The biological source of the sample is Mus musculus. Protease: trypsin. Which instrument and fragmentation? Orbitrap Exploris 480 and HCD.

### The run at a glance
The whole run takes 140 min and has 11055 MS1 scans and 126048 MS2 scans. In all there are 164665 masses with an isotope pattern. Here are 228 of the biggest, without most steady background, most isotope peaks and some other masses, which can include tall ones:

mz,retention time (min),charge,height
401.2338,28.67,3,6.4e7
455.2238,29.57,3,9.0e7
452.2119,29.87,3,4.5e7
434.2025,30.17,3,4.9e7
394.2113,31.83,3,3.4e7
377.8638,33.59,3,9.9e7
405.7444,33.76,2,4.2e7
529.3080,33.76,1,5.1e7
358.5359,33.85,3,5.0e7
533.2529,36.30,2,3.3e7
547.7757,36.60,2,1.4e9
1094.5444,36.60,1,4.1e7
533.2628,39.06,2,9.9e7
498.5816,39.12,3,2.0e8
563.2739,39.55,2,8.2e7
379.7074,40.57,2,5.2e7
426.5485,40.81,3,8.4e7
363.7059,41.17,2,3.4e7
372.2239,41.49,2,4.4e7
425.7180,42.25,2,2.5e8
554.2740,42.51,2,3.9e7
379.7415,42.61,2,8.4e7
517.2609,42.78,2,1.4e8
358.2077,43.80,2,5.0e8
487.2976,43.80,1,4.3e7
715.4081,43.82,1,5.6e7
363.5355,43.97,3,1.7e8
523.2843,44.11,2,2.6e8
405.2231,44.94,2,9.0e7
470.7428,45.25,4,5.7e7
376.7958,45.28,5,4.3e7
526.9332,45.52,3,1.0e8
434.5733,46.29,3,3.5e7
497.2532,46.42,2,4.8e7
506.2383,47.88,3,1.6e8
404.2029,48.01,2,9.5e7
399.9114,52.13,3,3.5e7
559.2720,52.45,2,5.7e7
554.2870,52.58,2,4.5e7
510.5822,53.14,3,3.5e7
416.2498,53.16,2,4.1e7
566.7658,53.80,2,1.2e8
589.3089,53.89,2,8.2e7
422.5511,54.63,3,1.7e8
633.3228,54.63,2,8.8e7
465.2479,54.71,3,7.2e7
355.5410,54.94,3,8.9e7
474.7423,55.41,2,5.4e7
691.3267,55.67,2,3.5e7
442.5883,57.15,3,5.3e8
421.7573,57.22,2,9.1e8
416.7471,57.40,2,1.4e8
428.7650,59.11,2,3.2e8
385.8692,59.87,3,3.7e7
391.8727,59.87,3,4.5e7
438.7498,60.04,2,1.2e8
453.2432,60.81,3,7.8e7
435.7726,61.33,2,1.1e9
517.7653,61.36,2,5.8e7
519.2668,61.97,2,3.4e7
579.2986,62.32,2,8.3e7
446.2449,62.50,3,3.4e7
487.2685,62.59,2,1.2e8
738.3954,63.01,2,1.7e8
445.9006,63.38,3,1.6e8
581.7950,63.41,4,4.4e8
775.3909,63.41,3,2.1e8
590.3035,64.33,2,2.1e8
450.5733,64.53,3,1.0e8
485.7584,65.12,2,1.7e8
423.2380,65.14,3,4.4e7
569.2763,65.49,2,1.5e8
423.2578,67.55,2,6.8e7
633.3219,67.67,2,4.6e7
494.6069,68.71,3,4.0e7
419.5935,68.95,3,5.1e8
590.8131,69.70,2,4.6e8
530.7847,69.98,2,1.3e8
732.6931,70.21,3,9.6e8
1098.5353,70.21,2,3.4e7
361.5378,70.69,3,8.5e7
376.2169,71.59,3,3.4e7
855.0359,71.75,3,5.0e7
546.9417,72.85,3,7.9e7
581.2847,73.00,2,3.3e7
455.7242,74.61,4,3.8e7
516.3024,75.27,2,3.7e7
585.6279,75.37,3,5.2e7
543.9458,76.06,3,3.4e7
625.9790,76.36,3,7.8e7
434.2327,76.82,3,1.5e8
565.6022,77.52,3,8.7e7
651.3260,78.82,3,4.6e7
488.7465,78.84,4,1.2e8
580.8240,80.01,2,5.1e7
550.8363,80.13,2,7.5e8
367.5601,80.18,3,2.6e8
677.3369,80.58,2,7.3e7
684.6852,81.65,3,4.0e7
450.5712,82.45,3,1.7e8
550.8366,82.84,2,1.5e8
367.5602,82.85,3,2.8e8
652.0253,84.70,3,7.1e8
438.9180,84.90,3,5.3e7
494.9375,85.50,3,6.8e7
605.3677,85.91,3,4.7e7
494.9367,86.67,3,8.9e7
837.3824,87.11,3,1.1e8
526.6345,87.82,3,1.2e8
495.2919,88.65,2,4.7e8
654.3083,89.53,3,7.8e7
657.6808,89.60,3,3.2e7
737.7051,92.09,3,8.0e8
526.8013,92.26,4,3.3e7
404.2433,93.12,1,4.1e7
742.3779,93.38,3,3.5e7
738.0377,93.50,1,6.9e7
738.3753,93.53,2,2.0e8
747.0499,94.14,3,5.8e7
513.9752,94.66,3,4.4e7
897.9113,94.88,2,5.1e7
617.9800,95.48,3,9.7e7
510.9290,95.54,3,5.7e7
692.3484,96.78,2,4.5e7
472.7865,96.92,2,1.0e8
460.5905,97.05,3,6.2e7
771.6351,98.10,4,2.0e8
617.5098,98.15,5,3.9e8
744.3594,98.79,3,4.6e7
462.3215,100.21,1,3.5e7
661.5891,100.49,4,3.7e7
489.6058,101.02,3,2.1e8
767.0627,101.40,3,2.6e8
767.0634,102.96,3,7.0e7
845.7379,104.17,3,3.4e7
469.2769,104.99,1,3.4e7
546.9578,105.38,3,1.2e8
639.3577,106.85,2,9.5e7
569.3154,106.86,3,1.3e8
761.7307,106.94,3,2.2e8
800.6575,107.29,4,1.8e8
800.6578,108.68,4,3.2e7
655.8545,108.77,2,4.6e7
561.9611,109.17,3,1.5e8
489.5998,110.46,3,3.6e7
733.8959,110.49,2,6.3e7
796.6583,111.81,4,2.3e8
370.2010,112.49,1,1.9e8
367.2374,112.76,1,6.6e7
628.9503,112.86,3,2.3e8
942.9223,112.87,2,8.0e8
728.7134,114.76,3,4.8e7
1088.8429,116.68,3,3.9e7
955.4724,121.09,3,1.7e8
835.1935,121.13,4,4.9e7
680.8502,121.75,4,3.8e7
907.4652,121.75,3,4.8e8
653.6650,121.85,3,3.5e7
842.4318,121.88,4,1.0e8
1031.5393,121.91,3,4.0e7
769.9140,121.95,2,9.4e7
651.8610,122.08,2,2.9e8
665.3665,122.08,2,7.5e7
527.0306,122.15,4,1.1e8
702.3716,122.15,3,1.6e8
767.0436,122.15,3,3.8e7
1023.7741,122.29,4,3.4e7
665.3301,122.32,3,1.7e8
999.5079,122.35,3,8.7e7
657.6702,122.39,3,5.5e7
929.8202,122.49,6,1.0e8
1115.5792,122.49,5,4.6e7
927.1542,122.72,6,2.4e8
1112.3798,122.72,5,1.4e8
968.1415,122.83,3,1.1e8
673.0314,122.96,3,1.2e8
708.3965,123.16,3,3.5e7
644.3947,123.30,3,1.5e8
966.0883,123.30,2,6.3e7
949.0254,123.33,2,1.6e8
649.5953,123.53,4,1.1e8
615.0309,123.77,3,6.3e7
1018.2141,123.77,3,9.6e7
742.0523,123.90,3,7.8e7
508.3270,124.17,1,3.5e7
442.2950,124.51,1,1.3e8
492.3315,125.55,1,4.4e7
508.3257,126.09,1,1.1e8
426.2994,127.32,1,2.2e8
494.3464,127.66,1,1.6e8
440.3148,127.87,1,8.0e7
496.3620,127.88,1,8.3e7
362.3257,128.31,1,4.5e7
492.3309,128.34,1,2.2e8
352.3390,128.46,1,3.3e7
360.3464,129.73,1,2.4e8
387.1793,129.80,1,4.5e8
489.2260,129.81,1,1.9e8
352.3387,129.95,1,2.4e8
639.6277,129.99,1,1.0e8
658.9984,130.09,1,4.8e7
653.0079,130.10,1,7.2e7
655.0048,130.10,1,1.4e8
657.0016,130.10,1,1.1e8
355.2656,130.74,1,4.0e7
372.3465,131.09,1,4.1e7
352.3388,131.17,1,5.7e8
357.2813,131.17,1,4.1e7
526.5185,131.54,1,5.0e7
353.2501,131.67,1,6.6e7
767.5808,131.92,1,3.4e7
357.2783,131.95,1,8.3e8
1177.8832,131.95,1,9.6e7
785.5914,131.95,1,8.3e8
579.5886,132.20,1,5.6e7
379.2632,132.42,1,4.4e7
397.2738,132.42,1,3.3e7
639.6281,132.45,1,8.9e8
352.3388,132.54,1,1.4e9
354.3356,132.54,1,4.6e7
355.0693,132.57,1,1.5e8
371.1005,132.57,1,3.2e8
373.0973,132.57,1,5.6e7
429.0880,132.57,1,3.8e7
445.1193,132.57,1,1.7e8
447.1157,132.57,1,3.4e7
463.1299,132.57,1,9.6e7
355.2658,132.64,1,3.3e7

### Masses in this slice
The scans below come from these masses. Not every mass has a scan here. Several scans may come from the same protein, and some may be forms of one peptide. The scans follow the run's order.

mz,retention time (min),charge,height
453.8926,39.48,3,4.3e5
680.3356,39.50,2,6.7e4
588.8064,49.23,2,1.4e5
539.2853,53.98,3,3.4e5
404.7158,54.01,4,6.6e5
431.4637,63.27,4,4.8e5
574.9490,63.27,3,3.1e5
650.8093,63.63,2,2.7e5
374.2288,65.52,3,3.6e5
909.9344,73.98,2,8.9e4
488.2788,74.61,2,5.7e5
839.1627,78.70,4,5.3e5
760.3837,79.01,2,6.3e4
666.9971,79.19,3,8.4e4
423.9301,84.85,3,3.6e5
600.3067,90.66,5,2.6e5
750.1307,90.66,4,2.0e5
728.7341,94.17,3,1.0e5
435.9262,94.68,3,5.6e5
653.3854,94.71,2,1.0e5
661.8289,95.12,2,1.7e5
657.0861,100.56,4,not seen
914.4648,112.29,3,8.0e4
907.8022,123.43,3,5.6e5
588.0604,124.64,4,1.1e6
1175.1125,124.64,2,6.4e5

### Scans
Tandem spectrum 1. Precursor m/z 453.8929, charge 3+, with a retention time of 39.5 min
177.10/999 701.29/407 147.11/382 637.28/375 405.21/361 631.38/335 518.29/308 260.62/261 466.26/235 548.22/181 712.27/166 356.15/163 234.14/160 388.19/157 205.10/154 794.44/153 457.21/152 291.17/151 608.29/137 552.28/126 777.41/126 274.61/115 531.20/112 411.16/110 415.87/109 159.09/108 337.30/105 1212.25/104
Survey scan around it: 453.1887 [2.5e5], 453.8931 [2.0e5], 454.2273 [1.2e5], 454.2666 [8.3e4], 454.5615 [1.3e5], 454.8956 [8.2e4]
Top candidate: QQGDHYILNGSK (prob. 0.99)
From: Isobutyryl-CoA dehydrogenase, mitochondrial (Acad8, Q9D7B6)
Annotation: 147.11 is y1, 234.14 is y2, 291.17 is y3, 405.21 is y4, 518.29 is y5, 631.38 is y6, 794.44 is y7, 466.26 is y8^2+, 552.28 is y10^2+, 388.19 is y4-NH3, 777.41 is y7-NH3, 411.16 is b4-H2O, 548.22 is b5-H2O, 274.61 is b5-H2O^2+, 712.27 is b6-NH3, 356.15 is b6-H2O^2+

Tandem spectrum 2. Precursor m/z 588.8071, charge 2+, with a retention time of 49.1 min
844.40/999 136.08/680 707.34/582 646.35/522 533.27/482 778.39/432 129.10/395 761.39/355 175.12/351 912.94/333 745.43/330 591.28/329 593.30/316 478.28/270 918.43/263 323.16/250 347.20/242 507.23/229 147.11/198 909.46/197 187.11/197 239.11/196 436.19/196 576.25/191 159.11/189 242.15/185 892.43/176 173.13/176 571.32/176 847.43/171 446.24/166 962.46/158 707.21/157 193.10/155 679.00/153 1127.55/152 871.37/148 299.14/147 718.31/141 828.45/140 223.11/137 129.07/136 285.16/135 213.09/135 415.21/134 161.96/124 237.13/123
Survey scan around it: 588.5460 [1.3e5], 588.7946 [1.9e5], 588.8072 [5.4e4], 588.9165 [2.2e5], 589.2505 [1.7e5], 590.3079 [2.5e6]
Top candidate: VGQM[+15.9949]VISGVDR (prob. 0.90)
From: Perilipin-3 (Plin3, Q9DBG5)
Annotation: 175.12 is y1, 446.24 is y4, 533.27 is y5, 646.35 is y6, 745.43 is y7, 285.16 is b3, 828.45 is y8-CH4SO, 129.10 is a2
Looks chimeric with: VSLQVHPDRVEEDQKEDATR (4+, m/z 588.55): 187.11 is b2, 347.20 is y3, 591.28 is y5, 847.43 is y7, 962.46 is y8

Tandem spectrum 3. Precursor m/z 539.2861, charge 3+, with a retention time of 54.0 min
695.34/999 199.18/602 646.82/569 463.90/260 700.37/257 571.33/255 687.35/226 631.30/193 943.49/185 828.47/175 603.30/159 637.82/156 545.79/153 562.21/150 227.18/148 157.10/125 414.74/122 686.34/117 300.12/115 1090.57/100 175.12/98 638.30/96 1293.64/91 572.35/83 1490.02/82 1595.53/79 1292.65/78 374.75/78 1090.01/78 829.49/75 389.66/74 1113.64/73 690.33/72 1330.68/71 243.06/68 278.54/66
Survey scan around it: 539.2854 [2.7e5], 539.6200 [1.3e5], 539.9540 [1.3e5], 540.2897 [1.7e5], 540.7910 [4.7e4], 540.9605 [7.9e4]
Top candidate: LLPSDFDKEGNRPK (prob. 0.99)
From: SH3 domain-containing kinase-binding protein 1 (Sh3kbp1, Q8R550)
Annotation: 571.33 is y5, 700.37 is y6, 828.47 is y7, 414.74 is y7^2+, 943.49 is y8, 1090.57 is y9, 545.79 is y9^2+, 603.30 is y10^2+, 646.82 is y11^2+, 695.34 is y12^2+, 463.90 is y12^3+, 227.18 is b2, 637.82 is y11-H2O^2+, 638.30 is y11-NH3^2+, 686.34 is y12-H2O^2+, 199.18 is a2, 300.12 is int(PSD), 562.21 is int(PSDFD)

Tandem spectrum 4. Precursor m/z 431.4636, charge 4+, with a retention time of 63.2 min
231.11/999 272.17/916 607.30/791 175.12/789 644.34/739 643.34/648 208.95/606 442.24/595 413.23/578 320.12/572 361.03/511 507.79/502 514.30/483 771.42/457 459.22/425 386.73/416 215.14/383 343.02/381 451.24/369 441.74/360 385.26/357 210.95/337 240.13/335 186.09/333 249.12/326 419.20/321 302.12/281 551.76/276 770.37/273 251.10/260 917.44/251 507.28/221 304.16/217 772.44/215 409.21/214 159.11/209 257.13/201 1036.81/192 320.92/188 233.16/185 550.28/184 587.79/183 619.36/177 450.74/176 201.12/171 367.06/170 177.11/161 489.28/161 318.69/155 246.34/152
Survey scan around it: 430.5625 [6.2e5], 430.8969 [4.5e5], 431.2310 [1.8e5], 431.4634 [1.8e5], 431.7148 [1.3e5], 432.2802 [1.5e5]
Top candidate: YSSVIAGQFYGHTHR (prob. 0.99)
From: Cyclic GMP-AMP phosphodiesterase SMPDL3A (Smpdl3a, P70158)
Annotation: 175.12 is y1, 413.23 is y3, 607.30 is y5, 304.16 is y5^2+, 770.37 is y6, 917.44 is y7, 459.22 is y7^2+, 551.76 is y9^2+, 251.10 is b2, 550.28 is b5, 320.12 is b3-H2O, 419.20 is b4-H2O, 257.13 is int(AGQ)

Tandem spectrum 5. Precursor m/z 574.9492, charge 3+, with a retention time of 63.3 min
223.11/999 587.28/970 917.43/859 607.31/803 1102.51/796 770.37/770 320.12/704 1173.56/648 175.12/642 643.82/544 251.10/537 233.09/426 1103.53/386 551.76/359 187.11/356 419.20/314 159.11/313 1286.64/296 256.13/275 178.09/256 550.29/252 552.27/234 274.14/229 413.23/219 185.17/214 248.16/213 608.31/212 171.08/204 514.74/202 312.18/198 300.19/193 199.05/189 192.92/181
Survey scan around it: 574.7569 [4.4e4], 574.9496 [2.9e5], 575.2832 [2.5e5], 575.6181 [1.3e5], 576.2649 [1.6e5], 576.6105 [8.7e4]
The same neutral mass as scan 4, in a different charge state and at about the same time. The peaks in common include that scan's b2, b5, y1, y3, y5, y6, y7 and y9^2+.
Top candidate: YSSVIAGQFYGHTHR (prob. 0.99)
From: Cyclic GMP-AMP phosphodiesterase SMPDL3A (Smpdl3a, P70158)
Annotation: 175.12 is y1, 312.18 is y2, 413.23 is y3, 607.31 is y5, 770.37 is y6, 917.43 is y7, 1102.51 is y9, 551.76 is y9^2+, 587.28 is y10^2+, 1286.64 is y11, 643.82 is y11^2+, 251.10 is b2, 550.29 is b5, 1173.56 is b11, 514.74 is y8-NH3^2+, 233.09 is b2-H2O, 320.12 is b3-H2O, 419.20 is b4-H2O, 223.11 is a2, 159.11 is int(SV-CO), 187.11 is int(SV), 256.13 is int(SSV-H2O), 274.14 is int(SSV), 300.19 is int(SVI)

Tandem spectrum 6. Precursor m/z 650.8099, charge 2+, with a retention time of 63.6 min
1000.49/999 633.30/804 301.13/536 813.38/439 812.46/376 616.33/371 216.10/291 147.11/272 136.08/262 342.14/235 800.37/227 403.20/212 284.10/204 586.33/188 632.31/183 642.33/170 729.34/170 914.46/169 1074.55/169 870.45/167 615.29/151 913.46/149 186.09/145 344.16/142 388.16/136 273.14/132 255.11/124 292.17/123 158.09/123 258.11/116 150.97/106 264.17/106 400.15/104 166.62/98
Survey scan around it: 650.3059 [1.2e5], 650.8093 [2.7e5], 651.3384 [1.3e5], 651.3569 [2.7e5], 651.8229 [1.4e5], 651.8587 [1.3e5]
Top candidate: YHSLAPMYYR (prob. 0.90)
From: Ras-related protein Rab-5C (Rab5c, P35278) (or a close relative)
Annotation: 729.34 is y5, 913.46 is y7, 1000.49 is y8, 301.13 is b2, 388.16 is b3, 800.37 is b7, 158.09 is y1-NH3, 273.14 is a2, 136.08 is Y immonium, 914.46 is y7 isotope

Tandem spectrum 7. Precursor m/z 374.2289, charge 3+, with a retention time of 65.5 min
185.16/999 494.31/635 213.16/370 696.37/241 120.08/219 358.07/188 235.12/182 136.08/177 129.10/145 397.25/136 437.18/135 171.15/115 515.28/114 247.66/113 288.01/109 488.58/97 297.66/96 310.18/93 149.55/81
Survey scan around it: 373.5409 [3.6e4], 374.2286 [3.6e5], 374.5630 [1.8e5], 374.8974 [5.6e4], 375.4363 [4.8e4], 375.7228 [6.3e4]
Top candidate: LVVISDPHIK (prob. 0.90)
From: Neutral alpha-glucosidase C (Ganc, Q8BVW0)
Annotation: 397.25 is y3, 494.31 is y4, 247.66 is y4^2+, 696.37 is y6, 213.16 is b2, 129.10 is y1-H2O, 185.16 is a2, 235.12 is int(PH), 437.18 is int(SDPH)

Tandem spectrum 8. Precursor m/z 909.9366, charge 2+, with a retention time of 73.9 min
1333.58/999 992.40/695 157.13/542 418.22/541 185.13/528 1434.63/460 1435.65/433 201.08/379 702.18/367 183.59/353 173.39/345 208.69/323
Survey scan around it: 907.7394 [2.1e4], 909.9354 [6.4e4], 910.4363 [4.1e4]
Top candidate: ALVTTGANVNETDDWGR (prob. 0.90)
From: Serine/threonine-protein phosphatase 6 regulatory ankyrin repeat subunit B (Ankrd44, B2RXR6)
Annotation: 418.22 is y3, 1333.58 is y12, 1434.63 is y13, 185.13 is b2, 157.13 is a2

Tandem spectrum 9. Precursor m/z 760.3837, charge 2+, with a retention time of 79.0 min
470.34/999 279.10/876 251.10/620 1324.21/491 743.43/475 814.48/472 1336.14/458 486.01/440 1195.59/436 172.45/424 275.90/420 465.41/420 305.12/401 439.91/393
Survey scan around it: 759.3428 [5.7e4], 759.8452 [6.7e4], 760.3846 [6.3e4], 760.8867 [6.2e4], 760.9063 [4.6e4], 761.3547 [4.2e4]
Top candidate: DYVEAQAGTDPLLK (prob. 0.90)
From: Guanine nucleotide-binding protein G(I)/G(S)/G(O) subunit gamma-T2 (Gngt2, Q61017)
Annotation: 470.34 is y4, 743.43 is y7, 814.48 is y8, 279.10 is b2, 251.10 is a2

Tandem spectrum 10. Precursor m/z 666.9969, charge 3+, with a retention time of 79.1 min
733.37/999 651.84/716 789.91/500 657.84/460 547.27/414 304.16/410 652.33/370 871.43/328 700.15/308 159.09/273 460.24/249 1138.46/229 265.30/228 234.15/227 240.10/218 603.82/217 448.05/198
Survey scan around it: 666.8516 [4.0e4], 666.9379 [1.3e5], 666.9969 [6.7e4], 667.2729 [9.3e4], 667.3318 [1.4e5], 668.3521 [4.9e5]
Top candidate: EQYIYPTIVSTERDER (prob. 0.90)
From: Pseudouridylate synthase 1 homolog (Pus1, Q9WU56)
Annotation: 304.16 is y2, 651.84 is y11^2+, 733.37 is y12^2+, 789.91 is y13^2+, 871.43 is y14^2+, 240.10 is b2-H2O

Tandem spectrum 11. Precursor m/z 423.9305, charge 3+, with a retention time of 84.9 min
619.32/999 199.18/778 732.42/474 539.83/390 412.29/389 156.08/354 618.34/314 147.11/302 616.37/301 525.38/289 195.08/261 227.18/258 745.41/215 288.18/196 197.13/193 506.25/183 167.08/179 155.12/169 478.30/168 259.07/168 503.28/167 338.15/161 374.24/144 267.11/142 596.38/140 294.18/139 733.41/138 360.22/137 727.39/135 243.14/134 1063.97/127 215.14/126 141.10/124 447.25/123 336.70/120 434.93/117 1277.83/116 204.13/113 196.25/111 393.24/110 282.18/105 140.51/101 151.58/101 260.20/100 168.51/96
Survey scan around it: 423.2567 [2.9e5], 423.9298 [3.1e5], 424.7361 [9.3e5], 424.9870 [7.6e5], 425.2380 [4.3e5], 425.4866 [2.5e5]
Top candidate: KVLAIELENLK (prob. 0.99)
From: Shootin-1 (Shtn1, Q8K2Q9)
Annotation: 147.11 is y1, 260.20 is y2, 374.24 is y3, 503.28 is y4, 616.37 is y5, 745.41 is y6, 412.29 is b4, 525.38 is b5, 727.39 is y6-H2O

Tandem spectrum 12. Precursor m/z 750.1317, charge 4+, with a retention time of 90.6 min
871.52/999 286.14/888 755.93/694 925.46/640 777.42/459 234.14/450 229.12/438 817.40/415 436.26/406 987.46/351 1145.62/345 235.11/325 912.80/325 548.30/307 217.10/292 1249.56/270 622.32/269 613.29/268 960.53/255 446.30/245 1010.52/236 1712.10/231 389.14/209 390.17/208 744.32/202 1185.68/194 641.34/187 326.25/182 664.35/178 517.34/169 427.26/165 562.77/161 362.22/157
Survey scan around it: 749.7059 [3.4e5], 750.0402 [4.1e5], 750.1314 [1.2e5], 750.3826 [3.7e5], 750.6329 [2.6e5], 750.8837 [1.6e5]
Top candidate: FDPYEHEALFHTPVEGKEPGTVALVSK (prob. 0.90)
From: GrpE protein homolog 1, mitochondrial (Grpel1, Q99LP6)
Annotation: 234.14 is y2, 446.30 is y4, 517.34 is y5, 871.52 is y9, 436.26 is y9^2+, 1185.68 is y12, 755.93 is y15^2+, 1249.56 is b10, 744.32 is b12^2+, 427.26 is y9-H2O^2+, 235.11 is a2, 286.14 is int(VEG), 390.17 is int(PYE)

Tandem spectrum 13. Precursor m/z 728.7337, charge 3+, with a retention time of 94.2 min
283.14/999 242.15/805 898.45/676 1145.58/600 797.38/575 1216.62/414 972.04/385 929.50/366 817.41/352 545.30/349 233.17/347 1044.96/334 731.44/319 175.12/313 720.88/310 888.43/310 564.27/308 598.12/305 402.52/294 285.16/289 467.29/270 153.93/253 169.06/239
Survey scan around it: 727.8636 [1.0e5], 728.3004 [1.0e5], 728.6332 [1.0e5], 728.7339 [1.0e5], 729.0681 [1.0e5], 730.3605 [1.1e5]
Top candidate: LQTLATNLLASEASDKGNLPK (prob. 0.60)
From: WD repeat-containing protein 7 (Wdr7, Q920I9), if the peptide is right
Annotation: 929.50 is y9, 1145.58 is y11, 1216.62 is y12, 972.04 is y19^2+, 242.15 is b2, 285.16 is int(GNL)

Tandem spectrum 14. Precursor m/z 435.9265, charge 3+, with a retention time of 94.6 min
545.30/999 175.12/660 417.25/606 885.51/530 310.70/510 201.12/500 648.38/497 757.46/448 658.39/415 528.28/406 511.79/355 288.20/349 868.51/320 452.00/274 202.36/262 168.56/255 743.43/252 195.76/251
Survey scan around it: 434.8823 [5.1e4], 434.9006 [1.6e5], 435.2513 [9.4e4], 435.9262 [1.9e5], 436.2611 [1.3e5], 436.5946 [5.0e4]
Top candidate: LGLHQVLQELR (prob. 0.99)
From: Protein diaphanous homolog 1 (Diaph1, O08808)
Annotation: 175.12 is y1, 288.20 is y2, 417.25 is y3, 545.30 is y4, 658.39 is y5, 757.46 is y6, 885.51 is y7, 511.79 is y8^2+, 648.38 is b6, 528.28 is y4-NH3

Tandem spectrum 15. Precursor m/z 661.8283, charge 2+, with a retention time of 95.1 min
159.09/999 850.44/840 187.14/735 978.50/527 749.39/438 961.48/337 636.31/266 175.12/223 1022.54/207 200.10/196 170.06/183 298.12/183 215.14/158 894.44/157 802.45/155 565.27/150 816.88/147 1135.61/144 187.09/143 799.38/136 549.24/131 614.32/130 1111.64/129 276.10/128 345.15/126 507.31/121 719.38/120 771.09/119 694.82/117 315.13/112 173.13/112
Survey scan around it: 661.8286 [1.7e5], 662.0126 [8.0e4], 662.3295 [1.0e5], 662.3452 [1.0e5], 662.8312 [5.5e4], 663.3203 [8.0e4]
Top candidate: SAWQTLNEFAR (prob. 0.99)
From: SEC23-interacting protein (Sec23ip, Q6NZC7)
Annotation: 175.12 is y1, 636.31 is y5, 749.39 is y6, 850.44 is y7, 978.50 is y8, 961.48 is y8-NH3, 187.14 is int(TL-CO), 215.14 is int(TL), 159.09 is W immonium

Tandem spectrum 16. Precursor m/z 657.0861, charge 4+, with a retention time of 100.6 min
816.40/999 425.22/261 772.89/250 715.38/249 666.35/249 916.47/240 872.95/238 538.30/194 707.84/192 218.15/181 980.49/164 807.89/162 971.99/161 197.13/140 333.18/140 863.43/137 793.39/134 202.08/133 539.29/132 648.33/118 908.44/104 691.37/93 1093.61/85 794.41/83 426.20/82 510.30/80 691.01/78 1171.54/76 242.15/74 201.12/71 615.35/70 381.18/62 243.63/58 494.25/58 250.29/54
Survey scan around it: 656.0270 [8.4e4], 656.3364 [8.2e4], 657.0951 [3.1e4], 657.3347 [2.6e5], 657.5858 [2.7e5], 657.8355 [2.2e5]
Top candidate: no reliable match

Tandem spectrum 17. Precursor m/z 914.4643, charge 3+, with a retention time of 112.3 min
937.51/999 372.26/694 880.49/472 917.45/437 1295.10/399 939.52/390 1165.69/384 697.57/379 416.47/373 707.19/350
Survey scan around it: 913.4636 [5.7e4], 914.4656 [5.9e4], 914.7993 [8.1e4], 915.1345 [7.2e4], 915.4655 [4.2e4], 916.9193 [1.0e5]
Top candidate: ERIPEALAGPPNDFGLFLSDDDPKK (prob. 0.60)
From: Talin-1 (Tln1, P26039), if the peptide is right
Annotation: 372.26 is y3, 917.45 is y8, 880.49 is b8, 937.51 is b9

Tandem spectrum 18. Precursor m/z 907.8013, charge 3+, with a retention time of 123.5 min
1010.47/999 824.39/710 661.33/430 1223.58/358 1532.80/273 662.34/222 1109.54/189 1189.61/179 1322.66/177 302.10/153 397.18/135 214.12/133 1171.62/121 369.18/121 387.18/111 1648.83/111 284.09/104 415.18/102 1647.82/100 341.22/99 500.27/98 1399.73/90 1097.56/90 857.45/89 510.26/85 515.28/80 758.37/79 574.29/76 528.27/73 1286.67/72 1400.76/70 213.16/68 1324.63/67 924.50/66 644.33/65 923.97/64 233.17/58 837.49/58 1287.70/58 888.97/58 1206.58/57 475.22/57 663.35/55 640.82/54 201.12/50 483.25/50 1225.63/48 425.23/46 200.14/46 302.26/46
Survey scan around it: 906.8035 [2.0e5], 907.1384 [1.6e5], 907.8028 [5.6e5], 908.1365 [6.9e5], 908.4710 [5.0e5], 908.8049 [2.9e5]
Top candidate: EGDLLFTVAKDPIVNVWYSVNGER (prob. 0.99)
From: Eukaryotic translation initiation factor 3 subunit I (Eif3i, Q9QZD9)
Annotation: 475.22 is y4, 574.29 is y5, 661.33 is y6, 824.39 is y7, 1010.47 is y8, 1109.54 is y9, 1223.58 is y10, 1322.66 is y11, 1532.80 is y13, 1647.82 is y14, 923.97 is y16^2+, 1097.56 is y19^2+, 302.10 is b3, 415.18 is b4, 528.27 is b5, 1189.61 is b11, 1286.67 is b12, 1399.73 is b13, 1206.58 is y10-NH3, 1287.70 is y23-H2O^2+, 284.09 is b3-H2O, 397.18 is b4-H2O, 510.26 is b5-H2O, 758.37 is b7-H2O, 857.45 is b8-H2O, 1171.62 is b11-H2O, 387.18 is a4, 500.27 is a5, 200.14 is int(AK), 201.12 is int(TV), 213.16 is int(IV), 214.12 is int(VN), 1648.83 is y14 isotope

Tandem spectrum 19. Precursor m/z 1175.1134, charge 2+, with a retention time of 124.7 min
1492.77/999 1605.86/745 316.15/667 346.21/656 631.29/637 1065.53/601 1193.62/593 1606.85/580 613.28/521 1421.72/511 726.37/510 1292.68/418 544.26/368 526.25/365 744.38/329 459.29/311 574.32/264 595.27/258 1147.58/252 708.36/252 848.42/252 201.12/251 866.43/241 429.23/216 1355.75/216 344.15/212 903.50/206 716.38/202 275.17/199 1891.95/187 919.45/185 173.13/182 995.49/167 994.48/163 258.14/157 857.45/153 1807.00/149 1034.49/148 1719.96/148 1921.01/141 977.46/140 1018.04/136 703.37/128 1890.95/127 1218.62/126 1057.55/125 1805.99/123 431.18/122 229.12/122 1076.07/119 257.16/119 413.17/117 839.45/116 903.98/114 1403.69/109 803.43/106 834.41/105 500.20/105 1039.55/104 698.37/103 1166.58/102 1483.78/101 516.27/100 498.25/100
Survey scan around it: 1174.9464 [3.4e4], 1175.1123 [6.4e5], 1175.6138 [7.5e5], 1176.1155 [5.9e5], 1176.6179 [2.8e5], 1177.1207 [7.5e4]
Top candidate: SLDLDSIIAEVKAQYEDIAQK (prob. 0.99)
From: Keratin, type II cytoskeletal 1 (KRT1, P04264, Homo sapiens) (or a close relative), a common contaminant
Annotation: 275.17 is y2, 346.21 is y3, 459.29 is y4, 574.32 is y5, 703.37 is y6, 866.43 is y7, 994.48 is y8, 1065.53 is y9, 1193.62 is y10, 1292.68 is y11, 1421.72 is y12, 1492.77 is y13, 1605.86 is y14, 803.43 is y14^2+, 1805.99 is y16, 903.50 is y16^2+, 1921.01 is y17, 201.12 is b2, 316.15 is b3, 429.23 is b4, 544.26 is b5, 631.29 is b6, 744.38 is b7, 857.45 is b8, 1057.55 is b10, 1355.75 is b13, 1483.78 is b14, 1890.95 is b17, 257.16 is y2-H2O, 258.14 is y2-NH3, 848.42 is y7-H2O, 977.46 is y8-NH3, 526.25 is b5-H2O, 613.28 is b6-H2O, 726.37 is b7-H2O, 839.45 is b8-H2O, 1039.55 is b10-H2O, 173.13 is a2, 516.27 is a5, 716.38 is a7, 1166.58 is prec-NH3^2+, 229.12 is int(LD), 344.15 is int(DLD), 431.18 is int(DLDS), 995.49 is y8 isotope, 1807.00 is y16 isotope, 1891.95 is b17 isotope

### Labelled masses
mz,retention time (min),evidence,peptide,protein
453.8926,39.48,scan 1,QQGDHYILNGSK,Acad8
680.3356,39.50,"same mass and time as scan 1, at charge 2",QQGDHYILNGSK,Acad8
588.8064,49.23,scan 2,VGQM[+15.9949]VISGVDR,Plin3
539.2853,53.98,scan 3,LLPSDFDKEGNRPK,Sh3kbp1
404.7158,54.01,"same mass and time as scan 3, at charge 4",LLPSDFDKEGNRPK,Sh3kbp1
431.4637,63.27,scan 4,YSSVIAGQFYGHTHR,Smpdl3a
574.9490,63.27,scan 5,YSSVIAGQFYGHTHR,Smpdl3a
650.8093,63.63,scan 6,YHSLAPMYYR,Rab5c (or a close relative)
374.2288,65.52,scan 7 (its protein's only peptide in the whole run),LVVISDPHIK,Ganc (rests on one peptide)
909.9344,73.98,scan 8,ALVTTGANVNETDDWGR,Ankrd44
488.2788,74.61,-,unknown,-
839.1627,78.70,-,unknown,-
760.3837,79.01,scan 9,DYVEAQAGTDPLLK,Gngt2
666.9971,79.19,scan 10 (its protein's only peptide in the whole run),EQYIYPTIVSTERDER,Pus1 (rests on one peptide)
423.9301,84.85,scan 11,KVLAIELENLK,Shtn1
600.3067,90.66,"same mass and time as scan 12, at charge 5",FDPYEHEALFHTPVEGKEPGTVALVSK,Grpel1
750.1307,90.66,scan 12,FDPYEHEALFHTPVEGKEPGTVALVSK,Grpel1
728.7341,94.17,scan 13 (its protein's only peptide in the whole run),LQTLATNLLASEASDKGNLPK (uncertain),"Wdr7, if the peptide is right (rests on one peptide)"
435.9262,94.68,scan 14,LGLHQVLQELR,Diaph1
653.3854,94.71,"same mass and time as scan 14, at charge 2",LGLHQVLQELR,Diaph1
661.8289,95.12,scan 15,SAWQTLNEFAR,Sec23ip
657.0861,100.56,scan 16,unknown,-
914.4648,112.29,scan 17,ERIPEALAGPPNDFGLFLSDDDPKK (uncertain),"Tln1, if the peptide is right"
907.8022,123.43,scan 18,EGDLLFTVAKDPIVNVWYSVNGER,Eif3i
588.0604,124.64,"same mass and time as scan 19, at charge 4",SLDLDSIIAEVKAQYEDIAQK,"KRT1 of Homo sapiens (or a close relative), a contaminant"
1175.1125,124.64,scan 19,SLDLDSIIAEVKAQYEDIAQK,"KRT1 of Homo sapiens (or a close relative), a contaminant"